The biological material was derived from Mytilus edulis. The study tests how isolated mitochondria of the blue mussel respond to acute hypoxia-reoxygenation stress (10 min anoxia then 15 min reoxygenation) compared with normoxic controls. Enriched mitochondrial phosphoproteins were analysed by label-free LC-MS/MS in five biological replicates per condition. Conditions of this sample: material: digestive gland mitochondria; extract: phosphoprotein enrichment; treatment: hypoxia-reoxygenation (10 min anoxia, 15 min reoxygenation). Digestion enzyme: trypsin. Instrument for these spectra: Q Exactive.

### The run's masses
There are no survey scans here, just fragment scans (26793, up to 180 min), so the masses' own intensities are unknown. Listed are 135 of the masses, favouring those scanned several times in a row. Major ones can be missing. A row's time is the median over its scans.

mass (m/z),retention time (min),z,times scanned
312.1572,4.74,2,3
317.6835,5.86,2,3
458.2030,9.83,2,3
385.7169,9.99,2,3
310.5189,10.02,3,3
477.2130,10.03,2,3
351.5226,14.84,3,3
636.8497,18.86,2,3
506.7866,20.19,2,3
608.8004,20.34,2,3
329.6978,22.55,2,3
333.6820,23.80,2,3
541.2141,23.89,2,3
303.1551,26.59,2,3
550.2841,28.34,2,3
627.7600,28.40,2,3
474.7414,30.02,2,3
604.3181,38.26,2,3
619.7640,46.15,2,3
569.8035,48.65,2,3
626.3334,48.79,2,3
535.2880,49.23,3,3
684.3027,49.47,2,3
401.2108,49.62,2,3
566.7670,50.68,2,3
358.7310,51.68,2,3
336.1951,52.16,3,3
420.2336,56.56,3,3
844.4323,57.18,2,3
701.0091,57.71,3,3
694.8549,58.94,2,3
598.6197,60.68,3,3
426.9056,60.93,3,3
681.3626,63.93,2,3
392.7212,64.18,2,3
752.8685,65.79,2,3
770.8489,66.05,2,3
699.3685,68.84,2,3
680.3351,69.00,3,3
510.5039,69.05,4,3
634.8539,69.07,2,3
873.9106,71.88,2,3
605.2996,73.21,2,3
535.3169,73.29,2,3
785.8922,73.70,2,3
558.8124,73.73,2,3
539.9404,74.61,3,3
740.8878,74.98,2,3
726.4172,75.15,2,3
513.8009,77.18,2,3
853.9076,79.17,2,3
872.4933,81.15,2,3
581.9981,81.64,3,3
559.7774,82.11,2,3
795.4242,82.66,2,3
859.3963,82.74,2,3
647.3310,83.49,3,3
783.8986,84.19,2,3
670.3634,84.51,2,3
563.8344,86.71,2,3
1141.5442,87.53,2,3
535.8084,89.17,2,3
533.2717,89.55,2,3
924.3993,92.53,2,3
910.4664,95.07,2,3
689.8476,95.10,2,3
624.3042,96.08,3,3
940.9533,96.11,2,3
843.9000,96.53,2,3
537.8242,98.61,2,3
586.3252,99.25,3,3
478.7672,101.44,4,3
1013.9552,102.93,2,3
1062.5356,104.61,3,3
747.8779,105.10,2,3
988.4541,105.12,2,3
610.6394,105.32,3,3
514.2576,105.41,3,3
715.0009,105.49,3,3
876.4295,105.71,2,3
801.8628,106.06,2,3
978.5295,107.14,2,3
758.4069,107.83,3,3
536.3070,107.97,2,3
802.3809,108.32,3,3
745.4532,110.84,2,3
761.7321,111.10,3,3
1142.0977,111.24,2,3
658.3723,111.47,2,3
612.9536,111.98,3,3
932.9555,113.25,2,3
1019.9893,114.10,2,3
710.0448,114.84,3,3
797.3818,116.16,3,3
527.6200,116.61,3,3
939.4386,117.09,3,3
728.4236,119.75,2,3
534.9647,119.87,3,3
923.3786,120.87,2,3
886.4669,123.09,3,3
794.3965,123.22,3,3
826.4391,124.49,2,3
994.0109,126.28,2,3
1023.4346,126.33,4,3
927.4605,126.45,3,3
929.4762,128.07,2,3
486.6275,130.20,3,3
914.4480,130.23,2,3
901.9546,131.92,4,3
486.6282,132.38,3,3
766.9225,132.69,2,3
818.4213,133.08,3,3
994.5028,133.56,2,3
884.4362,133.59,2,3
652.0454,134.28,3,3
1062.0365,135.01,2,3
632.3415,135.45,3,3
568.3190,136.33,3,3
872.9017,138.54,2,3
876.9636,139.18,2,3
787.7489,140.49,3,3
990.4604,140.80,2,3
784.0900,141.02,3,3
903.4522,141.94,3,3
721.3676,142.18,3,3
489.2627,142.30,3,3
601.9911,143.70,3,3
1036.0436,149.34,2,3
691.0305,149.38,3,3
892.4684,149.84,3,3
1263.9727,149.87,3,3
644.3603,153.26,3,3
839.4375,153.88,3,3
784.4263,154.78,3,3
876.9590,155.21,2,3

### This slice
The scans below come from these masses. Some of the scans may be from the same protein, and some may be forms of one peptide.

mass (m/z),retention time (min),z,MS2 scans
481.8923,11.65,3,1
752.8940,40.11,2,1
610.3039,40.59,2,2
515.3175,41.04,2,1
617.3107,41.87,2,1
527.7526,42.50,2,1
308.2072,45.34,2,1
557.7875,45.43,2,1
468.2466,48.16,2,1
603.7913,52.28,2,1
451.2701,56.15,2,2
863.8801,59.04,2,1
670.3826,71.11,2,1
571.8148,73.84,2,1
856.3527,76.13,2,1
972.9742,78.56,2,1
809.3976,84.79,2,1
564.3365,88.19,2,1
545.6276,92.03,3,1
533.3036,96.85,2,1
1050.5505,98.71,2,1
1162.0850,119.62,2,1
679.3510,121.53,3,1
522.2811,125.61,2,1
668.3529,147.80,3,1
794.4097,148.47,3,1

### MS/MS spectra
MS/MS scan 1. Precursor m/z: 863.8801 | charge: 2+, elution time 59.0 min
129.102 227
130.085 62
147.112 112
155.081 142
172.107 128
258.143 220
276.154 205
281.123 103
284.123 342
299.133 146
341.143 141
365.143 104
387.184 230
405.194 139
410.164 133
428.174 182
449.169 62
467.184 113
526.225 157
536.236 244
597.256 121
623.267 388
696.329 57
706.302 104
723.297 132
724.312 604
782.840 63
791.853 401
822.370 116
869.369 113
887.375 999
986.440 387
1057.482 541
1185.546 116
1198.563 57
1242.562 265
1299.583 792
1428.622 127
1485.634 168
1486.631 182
Matches:
1. SGPGEGGQAVYTSMEEK (99%)
Peaks accounted for: y1 (147.112), y2 (276.154), y3 (405.194), y4 (536.236), y5 (623.267), y6 (724.312), y7 (887.375), y8 (986.440), y9 (1057.482), y10 (1185.546), y11 (1242.562), y12 (1299.583), y13 (1428.622), y14 (1485.634), y15^2+ (791.853), b4 (299.133), b5 (428.174), y1-H2O (129.102), y1-NH3 (130.085), y2-H2O (258.143), y3-H2O (387.184), y6-H2O (706.302), y7-H2O (869.369), y15-H2O^2+ (782.840), b4-H2O (281.123), b5-H2O (410.164), b6-H2O (467.184), b9-H2O (723.297), b10-H2O (822.370), internal GP (155.081), internal PGE (284.123), internal GPGE (341.143), internal TSME (449.169), internal PGEGGQ (526.225), y14 M+1 (1486.631)

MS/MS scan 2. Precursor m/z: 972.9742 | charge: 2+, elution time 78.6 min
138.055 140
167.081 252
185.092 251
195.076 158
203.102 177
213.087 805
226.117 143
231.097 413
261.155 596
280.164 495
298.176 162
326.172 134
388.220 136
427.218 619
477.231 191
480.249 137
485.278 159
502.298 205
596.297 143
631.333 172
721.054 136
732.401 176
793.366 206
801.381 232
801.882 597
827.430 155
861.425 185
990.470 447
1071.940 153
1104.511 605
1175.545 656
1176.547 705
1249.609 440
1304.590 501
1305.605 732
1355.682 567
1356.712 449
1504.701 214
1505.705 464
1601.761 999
Matches:
1. ETLPSLEANEETEQINK (99%)
Peaks accounted for: y2 (261.155), y4 (502.298), y5 (631.333), y7 (861.425), y8 (990.470), y9 (1104.511), y10 (1175.545), y11 (1304.590), y13 (1504.701), y14 (1601.761), y14^2+ (801.381), b2 (231.097), b2-H2O (213.087), b3-H2O (326.172), a2 (203.102), internal PS-H2O (167.081), internal PS (185.092), internal LPS-H2O (280.164), internal LPS (298.176), internal PSLE (427.218), y10 M+1 (1176.547)

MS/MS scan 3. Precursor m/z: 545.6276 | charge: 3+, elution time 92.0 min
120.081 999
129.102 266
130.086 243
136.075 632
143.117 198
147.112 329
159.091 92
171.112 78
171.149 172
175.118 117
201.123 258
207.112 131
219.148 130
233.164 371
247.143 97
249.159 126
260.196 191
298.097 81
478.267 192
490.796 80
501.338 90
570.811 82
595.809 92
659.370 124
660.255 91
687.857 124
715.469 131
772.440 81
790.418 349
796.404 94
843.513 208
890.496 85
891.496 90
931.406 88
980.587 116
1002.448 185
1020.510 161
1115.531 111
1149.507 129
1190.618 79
Matches:
1. IFSFC(cam)HQTIGALIK (99%)
Peaks accounted for: y1 (147.112), y2 (260.196), y5 (501.338), y7 (715.469), y9 (980.587), y9^2+ (490.796), y10^2+ (570.811), y12^2+ (687.857), y1-H2O (129.102), y1-NH3 (130.086), a2 (233.164), immonium F (120.081)

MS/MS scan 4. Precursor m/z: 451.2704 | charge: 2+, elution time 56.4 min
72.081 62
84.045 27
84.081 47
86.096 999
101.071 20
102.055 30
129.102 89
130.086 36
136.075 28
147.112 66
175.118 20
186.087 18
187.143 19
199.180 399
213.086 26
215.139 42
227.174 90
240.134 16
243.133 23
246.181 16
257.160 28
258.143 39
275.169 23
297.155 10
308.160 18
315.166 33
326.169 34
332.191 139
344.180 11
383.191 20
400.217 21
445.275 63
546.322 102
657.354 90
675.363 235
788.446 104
Matches:
1. LLETLGQK (99%)
Peaks accounted for: y1 (147.112), y2 (275.169), y3 (332.191), y4 (445.275), y5 (546.322), y6 (675.363), y7 (788.446), b2 (227.174), y1-H2O (129.102), y1-NH3 (130.086), y2-H2O (257.160), y2-NH3 (258.143), y3-NH3 (315.166), y6-H2O (657.354), a2 (199.180), internal GQ (186.087), internal TL-CO (187.143), internal TL (215.139), internal LE (243.133), internal LET-H2O (326.169), internal LET (344.180), internal TLGQ (400.217), immonium E-H2O (84.045), immonium K-NH3 (84.081), immonium L/I (86.096), immonium Q (101.071), immonium E (102.055)

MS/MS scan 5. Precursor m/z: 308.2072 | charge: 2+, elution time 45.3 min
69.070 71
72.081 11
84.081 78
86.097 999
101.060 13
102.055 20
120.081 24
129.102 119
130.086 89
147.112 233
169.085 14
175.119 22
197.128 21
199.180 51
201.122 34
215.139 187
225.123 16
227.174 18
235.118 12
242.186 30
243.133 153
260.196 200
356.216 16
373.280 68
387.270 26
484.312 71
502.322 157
Matches: not identified

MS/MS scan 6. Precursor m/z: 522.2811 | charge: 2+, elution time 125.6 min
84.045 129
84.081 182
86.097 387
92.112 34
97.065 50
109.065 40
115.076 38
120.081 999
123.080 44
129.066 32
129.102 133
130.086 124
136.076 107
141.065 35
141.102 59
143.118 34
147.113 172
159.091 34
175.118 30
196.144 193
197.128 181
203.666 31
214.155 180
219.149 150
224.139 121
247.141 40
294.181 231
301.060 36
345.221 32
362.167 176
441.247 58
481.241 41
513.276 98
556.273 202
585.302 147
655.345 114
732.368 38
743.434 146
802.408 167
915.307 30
Matches:
1. QLFVDFFK (99%)
Peaks accounted for: y1 (147.113), y2 (294.181), y3 (441.247), y4 (556.273), y5 (655.345), y6 (802.408), y1-H2O (129.102), y1-NH3 (130.086), b2-H2O (224.139), b5-H2O (585.302), b6-H2O (732.368), a2 (214.155), prec-H2O^2+ (513.276), internal FV-CO (219.149), internal FV (247.141), internal FVD (362.167), immonium Q-NH3 (84.045), immonium K-NH3 (84.081), immonium L/I (86.097), immonium F (120.081)

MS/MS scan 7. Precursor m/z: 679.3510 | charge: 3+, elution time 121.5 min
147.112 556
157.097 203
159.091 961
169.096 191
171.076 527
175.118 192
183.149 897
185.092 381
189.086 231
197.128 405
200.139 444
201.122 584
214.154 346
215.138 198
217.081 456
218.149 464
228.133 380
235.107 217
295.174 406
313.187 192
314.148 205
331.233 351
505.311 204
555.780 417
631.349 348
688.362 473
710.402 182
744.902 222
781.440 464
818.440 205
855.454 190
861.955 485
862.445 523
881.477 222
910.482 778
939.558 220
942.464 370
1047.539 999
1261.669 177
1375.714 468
Matches:
1. TDPSFINTLHEAYLSSLK (99%)
Peaks accounted for: y1 (147.112), y6 (710.402), y7 (781.440), y8 (910.482), y9 (1047.539), y11 (1261.669), y12 (1375.714), y12^2+ (688.362), y13^2+ (744.902), y14^2+ (818.440), y15^2+ (861.955), b2 (217.081), a2 (189.086)

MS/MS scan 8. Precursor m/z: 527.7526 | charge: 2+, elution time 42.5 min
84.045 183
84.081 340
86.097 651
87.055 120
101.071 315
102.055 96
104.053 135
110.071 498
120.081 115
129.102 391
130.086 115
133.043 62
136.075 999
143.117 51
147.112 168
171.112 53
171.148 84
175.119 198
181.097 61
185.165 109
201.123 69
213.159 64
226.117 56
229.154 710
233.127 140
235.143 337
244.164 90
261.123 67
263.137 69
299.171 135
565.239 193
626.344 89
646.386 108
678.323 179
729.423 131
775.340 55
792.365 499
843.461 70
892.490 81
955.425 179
Matches:
1. VYNLC(cam)TER (99%)
Peaks accounted for: y1 (175.119), y4 (565.239), y5 (678.323), y6 (792.365), y7 (955.425), b2 (263.137), y6-NH3 (775.340), a2 (235.143), immonium E-H2O (84.045), immonium L/I (86.097), immonium N (87.055), immonium E (102.055), immonium C(cam) (133.043), immonium Y (136.075)

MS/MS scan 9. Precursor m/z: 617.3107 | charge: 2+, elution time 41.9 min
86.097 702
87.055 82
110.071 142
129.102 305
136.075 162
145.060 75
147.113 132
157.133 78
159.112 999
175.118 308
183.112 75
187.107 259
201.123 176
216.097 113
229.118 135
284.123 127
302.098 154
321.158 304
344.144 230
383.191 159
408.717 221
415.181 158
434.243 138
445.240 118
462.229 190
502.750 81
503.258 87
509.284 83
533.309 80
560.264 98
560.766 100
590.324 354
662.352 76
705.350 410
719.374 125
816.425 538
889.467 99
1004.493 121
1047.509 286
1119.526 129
Matches:
1. SVSGSPGEVIC(pam)K (90%)
Peaks accounted for: y1 (147.113), y2 (321.158), y3 (434.243), y4 (533.309), y5 (662.352), y6 (719.374), y7 (816.425), y7^2+ (408.717), y10 (1047.509), b2 (187.107), y1-H2O (129.102), a2 (159.112), internal SG (145.060), internal EV-CO (201.123), internal EV (229.118), internal PGE (284.123), internal PGEV (383.191), immonium L/I (86.097)

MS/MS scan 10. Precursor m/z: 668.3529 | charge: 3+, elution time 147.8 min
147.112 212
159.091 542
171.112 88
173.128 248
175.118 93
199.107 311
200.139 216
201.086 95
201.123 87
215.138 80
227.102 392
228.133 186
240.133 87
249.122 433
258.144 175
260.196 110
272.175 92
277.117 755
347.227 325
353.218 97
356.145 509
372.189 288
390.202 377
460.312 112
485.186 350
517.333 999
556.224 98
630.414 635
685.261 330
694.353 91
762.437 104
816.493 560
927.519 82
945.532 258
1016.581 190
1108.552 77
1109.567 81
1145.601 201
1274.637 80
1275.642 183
Matches:
1. EFIIPEEEAEWLGLSIK (99%)
Peaks accounted for: y1 (147.112), y2 (260.196), y3 (347.227), y4 (460.312), y5 (517.333), y6 (630.414), y7 (816.493), y8 (945.532), y9 (1016.581), y10 (1145.601), b2 (277.117), b3 (390.202), y8-H2O (927.519), b3-H2O (372.189), a2 (249.122), internal LG (171.112), internal LS-CO (173.128), internal PE-CO (199.107), internal EA (201.086), internal LS (201.123), internal PE (227.102), internal GLS-H2O (240.133), internal GLS (258.144), internal PEE (356.145), internal PEEE (485.186), internal PEEEA (556.224), internal PEEEAE (685.261), immonium W (159.091)

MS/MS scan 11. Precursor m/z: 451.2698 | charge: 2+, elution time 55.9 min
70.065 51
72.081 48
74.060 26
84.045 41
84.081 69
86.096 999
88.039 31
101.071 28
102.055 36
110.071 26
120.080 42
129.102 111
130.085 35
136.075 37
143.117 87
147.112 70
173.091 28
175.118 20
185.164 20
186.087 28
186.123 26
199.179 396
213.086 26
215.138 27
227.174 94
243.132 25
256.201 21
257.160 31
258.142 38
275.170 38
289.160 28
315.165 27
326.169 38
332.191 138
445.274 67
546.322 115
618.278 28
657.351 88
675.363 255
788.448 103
Same precursor as scan 4. The peaks in common include scan 4's b2, y1, y2, y3, y4, y5, y6 and y7.
Matches:
1. LLETLGQK (99%)
Peaks accounted for: y1 (147.112), y2 (275.170), y3 (332.191), y4 (445.274), y5 (546.322), y6 (675.363), y7 (788.448), b2 (227.174), y1-H2O (129.102), y1-NH3 (130.085), y2-H2O (257.160), y2-NH3 (258.142), y3-NH3 (315.165), y6-H2O (657.351), a2 (199.179), internal GQ (186.087), internal TL (215.138), internal LE (243.132), immonium T (74.060), immonium E-H2O (84.045), immonium K-NH3 (84.081), immonium L/I (86.096), immonium Q (101.071), immonium E (102.055)

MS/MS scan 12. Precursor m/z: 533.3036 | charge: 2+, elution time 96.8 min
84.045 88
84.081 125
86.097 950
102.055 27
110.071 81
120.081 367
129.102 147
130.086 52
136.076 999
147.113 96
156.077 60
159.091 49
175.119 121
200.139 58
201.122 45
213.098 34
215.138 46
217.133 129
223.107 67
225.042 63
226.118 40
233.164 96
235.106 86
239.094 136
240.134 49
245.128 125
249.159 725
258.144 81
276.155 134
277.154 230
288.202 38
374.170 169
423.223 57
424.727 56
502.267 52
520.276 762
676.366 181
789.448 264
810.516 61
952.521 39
Matches:
1. LYLGVPFEK (99%)
Peaks accounted for: y1 (147.113), y2 (276.155), y3 (423.223), y4 (520.276), y6 (676.366), y7 (789.448), b2 (277.154), y1-H2O (129.102), y1-NH3 (130.086), y2-H2O (258.144), y4-H2O (502.267), a2 (249.159), internal PF-CO (217.133), internal PF (245.128), internal PFE (374.170), immonium E-H2O (84.045), immonium K-NH3 (84.081), immonium L/I (86.097), immonium E (102.055), immonium F (120.081), immonium Y (136.076)

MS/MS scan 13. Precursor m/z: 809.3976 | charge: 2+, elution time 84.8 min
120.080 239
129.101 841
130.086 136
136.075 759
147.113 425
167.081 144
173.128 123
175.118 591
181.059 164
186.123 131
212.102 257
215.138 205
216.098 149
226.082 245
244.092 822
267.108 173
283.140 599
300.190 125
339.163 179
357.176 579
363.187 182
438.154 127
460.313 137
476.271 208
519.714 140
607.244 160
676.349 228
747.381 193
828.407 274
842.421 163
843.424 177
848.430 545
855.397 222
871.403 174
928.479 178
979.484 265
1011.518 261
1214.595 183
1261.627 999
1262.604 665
Matches: no peptide assigned

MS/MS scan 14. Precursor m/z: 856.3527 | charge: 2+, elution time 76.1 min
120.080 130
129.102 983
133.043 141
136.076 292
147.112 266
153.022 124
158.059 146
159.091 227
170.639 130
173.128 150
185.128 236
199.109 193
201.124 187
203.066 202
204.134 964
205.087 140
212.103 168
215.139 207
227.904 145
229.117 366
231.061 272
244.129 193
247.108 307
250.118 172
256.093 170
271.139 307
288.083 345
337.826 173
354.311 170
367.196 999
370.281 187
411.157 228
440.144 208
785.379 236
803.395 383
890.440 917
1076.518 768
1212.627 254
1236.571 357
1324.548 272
Matches:
1. DDGTSC(cam)WSDAHIYGK (99%)
Peaks accounted for: y1 (147.112), y2 (204.134), y3 (367.196), y7 (803.395), y8 (890.440), y9 (1076.518), y10 (1236.571), b2 (231.061), b3 (288.083), y1-H2O (129.102), y7-H2O (785.379), a2 (203.066), immonium C(cam) (133.043), immonium Y (136.076), immonium W (159.091)

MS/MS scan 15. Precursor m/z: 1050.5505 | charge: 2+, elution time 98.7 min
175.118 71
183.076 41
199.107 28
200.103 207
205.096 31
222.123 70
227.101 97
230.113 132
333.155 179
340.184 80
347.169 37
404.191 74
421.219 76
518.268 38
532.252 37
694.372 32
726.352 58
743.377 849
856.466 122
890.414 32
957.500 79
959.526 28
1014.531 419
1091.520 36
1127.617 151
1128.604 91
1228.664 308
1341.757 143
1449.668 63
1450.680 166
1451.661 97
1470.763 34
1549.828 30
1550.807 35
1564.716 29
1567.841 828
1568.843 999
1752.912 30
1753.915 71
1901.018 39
Matches: no peptide assigned

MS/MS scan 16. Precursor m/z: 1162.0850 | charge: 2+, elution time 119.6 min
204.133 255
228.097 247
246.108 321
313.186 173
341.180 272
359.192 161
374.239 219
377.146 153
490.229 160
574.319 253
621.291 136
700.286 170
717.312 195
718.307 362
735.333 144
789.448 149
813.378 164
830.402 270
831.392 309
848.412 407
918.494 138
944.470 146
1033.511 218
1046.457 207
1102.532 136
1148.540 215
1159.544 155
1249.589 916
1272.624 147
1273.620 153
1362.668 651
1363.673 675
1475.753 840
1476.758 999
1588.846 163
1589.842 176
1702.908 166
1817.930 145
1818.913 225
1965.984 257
Matches:
1. SGTIFDNILITDDESKAEAVGK (75%)
2. another sequence or form (25%)
Peaks accounted for: y2 (204.133), y4 (374.239), y6 (574.319), y8 (789.448), y9 (918.494), y10 (1033.511), y11 (1148.540), y12 (1249.589), y13 (1362.668), y14 (1475.753), y15 (1588.846), y16 (1702.908), y17 (1817.930), b3 (246.108), b4 (359.192), b6 (621.291), b7 (735.333), b8 (848.412), b3-H2O (228.097), b4-H2O (341.180), b7-H2O (717.312), b7-NH3 (718.307), b8-H2O (830.402), b8-NH3 (831.392), b9-NH3 (944.470), b12-H2O (1272.624), b12-NH3 (1273.620), internal FDN (377.146), internal IFDN (490.229), y13 M+1 (1363.673), y14 M+1 (1476.758), y15 M+1 (1589.842)

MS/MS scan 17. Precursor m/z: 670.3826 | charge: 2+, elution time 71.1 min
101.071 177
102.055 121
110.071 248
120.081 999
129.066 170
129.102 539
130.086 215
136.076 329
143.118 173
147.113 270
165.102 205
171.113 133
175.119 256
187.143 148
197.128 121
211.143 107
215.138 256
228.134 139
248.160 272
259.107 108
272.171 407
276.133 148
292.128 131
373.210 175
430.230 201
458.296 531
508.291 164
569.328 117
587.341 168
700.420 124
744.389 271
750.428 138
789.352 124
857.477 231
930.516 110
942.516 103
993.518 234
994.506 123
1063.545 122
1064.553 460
Matches:
1. LGLNNQIEPITK (99%)
Peaks accounted for: y1 (147.113), y2 (248.160), y4 (458.296), y5 (587.341), y6 (700.420), y8 (942.516), b2 (171.113), y1-H2O (129.102), y1-NH3 (130.086), y5-H2O (569.328), a2 (143.118), immonium Q (101.071), immonium E (102.055)

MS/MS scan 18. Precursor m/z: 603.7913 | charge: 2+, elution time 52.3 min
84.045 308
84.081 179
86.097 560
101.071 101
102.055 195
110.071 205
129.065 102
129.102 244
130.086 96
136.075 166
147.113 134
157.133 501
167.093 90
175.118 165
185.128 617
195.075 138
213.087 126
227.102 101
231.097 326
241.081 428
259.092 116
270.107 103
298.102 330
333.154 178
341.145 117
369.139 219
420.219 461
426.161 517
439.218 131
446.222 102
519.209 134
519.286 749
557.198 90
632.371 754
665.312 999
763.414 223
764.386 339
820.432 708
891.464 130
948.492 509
Matches:
1. EEGAGMIVSGTR (99%)
Peaks accounted for: y1 (175.118), y4 (420.219), y5 (519.286), y6 (632.371), y7 (763.414), y8 (820.432), y9 (891.464), y10 (948.492), b2 (259.092), b2-H2O (241.081), b3-H2O (298.102), b4-H2O (369.139), b5-H2O (426.161), b6-H2O (557.198), a1 (102.055), a2 (231.097), internal GA-CO (101.071), internal GA (129.065), immonium E-H2O (84.045), immonium L/I (86.097)

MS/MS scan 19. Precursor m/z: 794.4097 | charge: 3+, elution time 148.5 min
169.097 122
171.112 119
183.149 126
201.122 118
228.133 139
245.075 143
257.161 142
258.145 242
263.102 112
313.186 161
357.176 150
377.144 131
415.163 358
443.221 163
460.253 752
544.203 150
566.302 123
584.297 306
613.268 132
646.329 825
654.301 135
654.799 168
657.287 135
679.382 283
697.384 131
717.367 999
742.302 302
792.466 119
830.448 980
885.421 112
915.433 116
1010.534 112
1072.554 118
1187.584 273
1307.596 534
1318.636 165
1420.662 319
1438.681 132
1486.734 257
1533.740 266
Matches:
1. GIADLAGVPTPAMDEILAWGQQK (99%)
Peaks accounted for: y4 (460.253), y5 (646.329), y6 (717.367), y7 (830.448), y11 (1318.636), y13 (1486.734), b2 (171.112), b4 (357.176), b8 (697.384), b15 (1438.681), y2-H2O (257.161), y2-NH3 (258.145), y4-NH3 (443.221), b8-H2O (679.382), b15-H2O (1420.662), b16-H2O (1533.740), internal PA (169.097), internal AGV (228.133), internal DE (245.075), internal PAMD (415.163), internal PAMDE (544.203), internal PAMDEI (657.287)

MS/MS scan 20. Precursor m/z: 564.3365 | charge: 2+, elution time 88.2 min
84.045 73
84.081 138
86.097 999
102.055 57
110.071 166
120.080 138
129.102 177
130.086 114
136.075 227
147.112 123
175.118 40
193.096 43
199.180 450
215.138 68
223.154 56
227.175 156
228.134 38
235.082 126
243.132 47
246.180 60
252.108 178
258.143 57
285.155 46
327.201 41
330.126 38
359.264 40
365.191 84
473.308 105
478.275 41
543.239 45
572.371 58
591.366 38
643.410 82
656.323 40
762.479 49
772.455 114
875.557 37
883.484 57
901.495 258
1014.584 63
Matches:
1. LLEEAVNIVK (99%)
Peaks accounted for: y1 (147.112), y2 (246.180), y3 (359.264), y4 (473.308), y5 (572.371), y6 (643.410), y7 (772.455), y8 (901.495), y9 (1014.584), b2 (227.175), y1-H2O (129.102), y1-NH3 (130.086), y8-H2O (883.484), a2 (199.180), internal LE-CO (215.138), internal NI (228.134), internal LE (243.132), internal AVN (285.155), internal VNI (327.201), internal EEA (330.126), immonium E-H2O (84.045), immonium K-NH3 (84.081), immonium L/I (86.097), immonium E (102.055)

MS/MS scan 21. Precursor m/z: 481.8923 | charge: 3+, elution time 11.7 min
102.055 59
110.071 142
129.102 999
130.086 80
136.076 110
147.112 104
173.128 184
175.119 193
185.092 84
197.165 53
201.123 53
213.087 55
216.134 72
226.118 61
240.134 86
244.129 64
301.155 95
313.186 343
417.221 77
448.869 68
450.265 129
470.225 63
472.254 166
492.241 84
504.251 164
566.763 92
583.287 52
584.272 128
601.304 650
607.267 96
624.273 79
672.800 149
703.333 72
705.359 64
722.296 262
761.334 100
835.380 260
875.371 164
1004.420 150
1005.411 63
Matches:
1. VPDKENC(cam)PSNQR (99%)
Peaks accounted for: y1 (175.119), y3 (417.221), y4 (504.251), y5 (601.304), y5^2+ (301.155), y6 (761.334), y7 (875.371), y8 (1004.420), y9^2+ (566.763), y10^2+ (624.273), y11^2+ (672.800), y11^3+ (448.869), y5-H2O (583.287), y5-NH3 (584.272), internal PDKE (470.225), immonium E (102.055)

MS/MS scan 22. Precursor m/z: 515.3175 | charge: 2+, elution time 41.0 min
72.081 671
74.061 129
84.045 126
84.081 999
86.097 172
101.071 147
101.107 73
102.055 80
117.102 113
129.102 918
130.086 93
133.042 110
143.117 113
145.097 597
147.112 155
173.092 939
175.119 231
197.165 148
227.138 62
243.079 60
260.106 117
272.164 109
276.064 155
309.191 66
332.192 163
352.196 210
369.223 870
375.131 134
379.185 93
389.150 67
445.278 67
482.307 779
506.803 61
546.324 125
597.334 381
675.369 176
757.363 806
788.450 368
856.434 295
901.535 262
Compared with scan 4, this peptide measures about 128.09 Da heavier. The peaks in common include scan 4's y1, y3, y4, y5, y6 and y7.
Matches:
1. KLLETLGQK (99%)
Peaks accounted for: y1 (147.112), y3 (332.192), y4 (445.278), y5 (546.324), y6 (675.369), y7 (788.450), y8 (901.535), y1-H2O (129.102), y1-NH3 (130.086), a1 (101.107), prec-NH3^2+ (506.803), immonium T (74.061), immonium E-H2O (84.045), immonium K-NH3 (84.081), immonium L/I (86.097), immonium Q (101.071), immonium E (102.055)
Probably mixed in: TAVC(cam)DIPPR, charge 2, m/z 514.76; its peaks: b2 (173.092), y1 (175.119), y3 (369.223), y4 (482.307), y5 (597.334), y6 (757.363), y7 (856.434)

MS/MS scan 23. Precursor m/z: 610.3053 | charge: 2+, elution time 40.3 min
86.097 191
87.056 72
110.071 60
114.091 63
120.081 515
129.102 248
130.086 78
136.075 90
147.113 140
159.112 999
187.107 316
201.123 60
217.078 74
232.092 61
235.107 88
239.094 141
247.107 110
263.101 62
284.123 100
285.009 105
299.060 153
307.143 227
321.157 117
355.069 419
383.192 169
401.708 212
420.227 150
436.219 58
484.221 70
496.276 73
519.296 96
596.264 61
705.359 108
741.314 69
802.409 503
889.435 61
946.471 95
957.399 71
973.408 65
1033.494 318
Against scan 9, the neutral mass is about 14.01 Da lighter. Shared peaks include scan 9's b2 and y1. Shifted by that mass: scan 9's y2 to 307.143, y3 to 420.227, y4 to 519.296, y6 to 705.359, y7 to 802.409.
Matches:
1. SVSGSPGEVIC(cam)K (99%)
Peaks accounted for: y1 (147.113), y2 (307.143), y3 (420.227), y4 (519.296), y6 (705.359), y7 (802.409), y7^2+ (401.708), y8 (889.435), y9 (946.471), y10 (1033.494), b2 (187.107), y1-H2O (129.102), y1-NH3 (130.086), y8-H2O^2+ (436.219), a2 (159.112), internal SGS (232.092), internal PGE (284.123), internal PGEV (383.192), internal PGEVI (496.276), immonium L/I (86.097)

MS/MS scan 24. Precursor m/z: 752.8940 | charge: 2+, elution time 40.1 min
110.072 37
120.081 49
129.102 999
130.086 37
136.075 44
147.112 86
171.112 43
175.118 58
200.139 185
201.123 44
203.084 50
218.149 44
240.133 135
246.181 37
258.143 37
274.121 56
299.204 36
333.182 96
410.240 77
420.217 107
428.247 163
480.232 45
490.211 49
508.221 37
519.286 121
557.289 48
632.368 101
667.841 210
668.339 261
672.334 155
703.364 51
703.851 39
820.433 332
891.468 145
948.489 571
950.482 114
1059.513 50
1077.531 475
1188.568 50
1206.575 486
Compared with scan 18, the neutral mass is about 298.21 Da heavier. Recurring here: that scan's y1, y4, y5, y6, y8, y9 and y10. Shifted by that mass: that scan's b2 to 557.289 (b5 here).
Matches:
1. VAKEEGAGMIVSGTR (99%)
Peaks accounted for: y1 (175.118), y3 (333.182), y4 (420.217), y5 (519.286), y6 (632.368), y8 (820.433), y9 (891.468), y10 (948.489), y11 (1077.531), y12 (1206.575), y13^2+ (667.841), y14^2+ (703.364), b2 (171.112), b3 (299.204), b4 (428.247), b5 (557.289), y11-H2O (1059.513), y12-H2O (1188.568), b4-H2O (410.240), internal AK (200.139), internal KE-H2O (240.133), internal KE (258.143), y13^2+ M+1 (668.339)

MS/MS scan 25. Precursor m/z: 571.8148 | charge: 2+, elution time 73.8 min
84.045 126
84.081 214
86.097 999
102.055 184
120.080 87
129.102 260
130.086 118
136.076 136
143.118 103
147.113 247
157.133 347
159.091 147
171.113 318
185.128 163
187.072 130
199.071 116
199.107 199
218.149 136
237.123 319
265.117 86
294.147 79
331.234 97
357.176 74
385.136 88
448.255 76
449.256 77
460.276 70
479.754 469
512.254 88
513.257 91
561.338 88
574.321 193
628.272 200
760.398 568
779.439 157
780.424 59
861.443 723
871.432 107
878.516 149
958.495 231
Matches:
1. LAPTWNELAK (99%)
Peaks accounted for: y1 (147.113), y2 (218.149), y3 (331.234), y4 (460.276), y5 (574.321), y6 (760.398), y7 (861.443), y8 (958.495), y8^2+ (479.754), b2 (185.128), y1-H2O (129.102), y1-NH3 (130.086), a2 (157.133), internal PT-CO (171.113), internal PT (199.107), internal NEL (357.176), internal PTWNE (628.272), immonium E-H2O (84.045), immonium K-NH3 (84.081), immonium L/I (86.097), immonium E (102.055), immonium W (159.091)

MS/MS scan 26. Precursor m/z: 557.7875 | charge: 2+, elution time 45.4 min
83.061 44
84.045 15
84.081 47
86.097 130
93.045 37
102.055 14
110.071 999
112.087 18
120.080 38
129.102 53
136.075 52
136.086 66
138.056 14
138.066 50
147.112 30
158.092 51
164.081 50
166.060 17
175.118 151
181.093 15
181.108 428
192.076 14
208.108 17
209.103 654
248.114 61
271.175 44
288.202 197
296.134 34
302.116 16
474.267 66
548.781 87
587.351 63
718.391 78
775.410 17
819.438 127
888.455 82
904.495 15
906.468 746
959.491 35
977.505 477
Matches:
1. HASTMLGELR (99%)
Peaks accounted for: y1 (175.118), y2 (288.202), y4 (474.267), y5 (587.351), y6 (718.391), y7 (819.438), y8 (906.468), y9 (977.505), b2 (209.103), b3 (296.134), y1-NH3 (158.092), y2-NH3 (271.175), y8-H2O (888.455), y9-H2O (959.491), a2 (181.108), prec-H2O^2+ (548.781), immonium E-H2O (84.045), immonium L/I (86.097), immonium E (102.055), immonium H (110.071), immonium R-NH3 (112.087)

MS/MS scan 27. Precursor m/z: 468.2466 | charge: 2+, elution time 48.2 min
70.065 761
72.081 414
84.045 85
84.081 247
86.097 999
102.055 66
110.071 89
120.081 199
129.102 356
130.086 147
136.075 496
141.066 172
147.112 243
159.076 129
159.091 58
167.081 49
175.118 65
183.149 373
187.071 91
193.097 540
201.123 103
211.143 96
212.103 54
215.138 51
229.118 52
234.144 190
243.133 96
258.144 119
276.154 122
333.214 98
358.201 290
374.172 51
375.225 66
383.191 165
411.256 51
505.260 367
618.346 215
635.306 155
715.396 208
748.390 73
Matches:
1. GYPIGDVSK (99%)
Peaks accounted for: y1 (147.112), y2 (234.144), y3 (333.214), y5 (505.260), y6 (618.346), y7 (715.396), y7^2+ (358.201), y1-H2O (129.102), y1-NH3 (130.086), a2 (193.097), internal PI-CO (183.149), internal PI (211.143), internal PIGD (383.191), immonium P (70.065), immonium V (72.081), immonium K-NH3 (84.081), immonium L/I (86.097), immonium Y (136.075)

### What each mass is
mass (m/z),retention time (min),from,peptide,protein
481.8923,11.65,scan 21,VPDKENC(cam)PSNQR,Uncharacterized protein (A0A8S3QVJ5)
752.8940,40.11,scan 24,VAKEEGAGMIVSGTR,UspA domain-containing protein (A0A8S3QIJ9)
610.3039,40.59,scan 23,SVSGSPGEVIC(cam)K,UspA domain-containing protein (A0A8S3QIJ9)
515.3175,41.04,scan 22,KLLETLGQK,UspA domain-containing protein (A0A8S3QIJ9)
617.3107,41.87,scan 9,SVSGSPGEVIC(pam)K,UspA domain-containing protein (A0A8S3QIJ9)
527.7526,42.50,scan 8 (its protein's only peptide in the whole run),VYNLC(cam)TER,"Phosphatidylinositol 3,4,5-trisphosphate 3-phosphatase and dual-specificity protein phosphatase PTEN (A0A8S3SBM2) (rests on one peptide)"
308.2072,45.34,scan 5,unknown,-
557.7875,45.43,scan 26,HASTMLGELR,Vacuolar protein sorting-associated protein 35 (A0A8S3QNE7)
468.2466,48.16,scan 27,GYPIGDVSK,Polypeptide N-acetylgalactosaminyltransferase (A0A8S3T3A1)
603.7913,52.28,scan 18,EEGAGMIVSGTR,UspA domain-containing protein (A0A8S3QIJ9)
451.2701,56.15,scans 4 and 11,LLETLGQK,UspA domain-containing protein (A0A8S3QIJ9)
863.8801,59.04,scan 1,SGPGEGGQAVYTSMEEK,Polypeptide N-acetylgalactosaminyltransferase (A0A8S3T3A1)
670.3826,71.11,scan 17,LGLNNQIEPITK,DCP1B (A0A8S3SN39)
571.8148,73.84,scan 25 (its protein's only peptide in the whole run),LAPTWNELAK,TXNDC5 (A0A8S3UY61) (rests on one peptide)
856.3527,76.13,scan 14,DDGTSC(cam)WSDAHIYGK,Uncharacterized protein (A0A8S3QVJ5)
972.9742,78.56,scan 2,ETLPSLEANEETEQINK,Vacuolar protein sorting-associated protein 35 (A0A8S3QNE7)
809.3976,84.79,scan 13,unknown,-
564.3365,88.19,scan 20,LLEEAVNIVK,Vacuolar protein sorting-associated protein 35 (A0A8S3QNE7)
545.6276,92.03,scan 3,IFSFC(cam)HQTIGALIK,Vacuolar protein sorting-associated protein 35 (A0A8S3QNE7)
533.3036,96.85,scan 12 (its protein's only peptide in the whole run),LYLGVPFEK,TTF-type domain-containing protein (A0A8S3T841) (rests on one peptide)
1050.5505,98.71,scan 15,unknown,-
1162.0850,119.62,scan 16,SGTIFDNILITDDESKAEAVGK (uncertain),-
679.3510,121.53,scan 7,TDPSFINTLHEAYLSSLK,DCP1B (A0A8S3SN39)
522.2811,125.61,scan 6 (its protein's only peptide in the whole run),QLFVDFFK,Alanine--tRNA ligase (A0A8S3RS37) (rests on one peptide)
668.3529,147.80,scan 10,EFIIPEEEAEWLGLSIK,Large ribosomal subunit protein bL28m (A0A8S3TXT4)
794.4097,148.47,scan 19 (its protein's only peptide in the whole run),GIADLAGVPTPAMDEILAWGQQK,OcDH (rests on one peptide)

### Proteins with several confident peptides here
- Scans 1 and 27: 2 peptides of Polypeptide N-acetylgalactosaminyltransferase (MEDL_39365, A0A8S3T3A1). These scans cover residues 109-125 and 447-455 of its 616 residues.
- Scans 2, 3, 20 and 26: 4 peptides of Vacuolar protein sorting-associated protein 35 (MEDL_10912, A0A8S3QNE7). These scans cover residues 17-26, 47-56, 564-577 and 755-771 of its 799 residues.
- Scans 4, 9, 11, 18, 22, 23 and 24: 5 peptides of UspA domain-containing protein (MEDL_9929, A0A8S3QIJ9). These scans cover residues 72-80 and 92-118 of its 157 residues.
- Scans 7 and 17: 2 peptides of DCP1B (MEDL_34978, A0A8S3SN39). These scans cover residues 34-45 and 449-466 of its 471 residues.
- Scans 14 and 21: 2 peptides of Uncharacterized protein (MEDL_14503, A0A8S3QVJ5). These scans cover residues 70-81 and 111-125 of its 287 residues.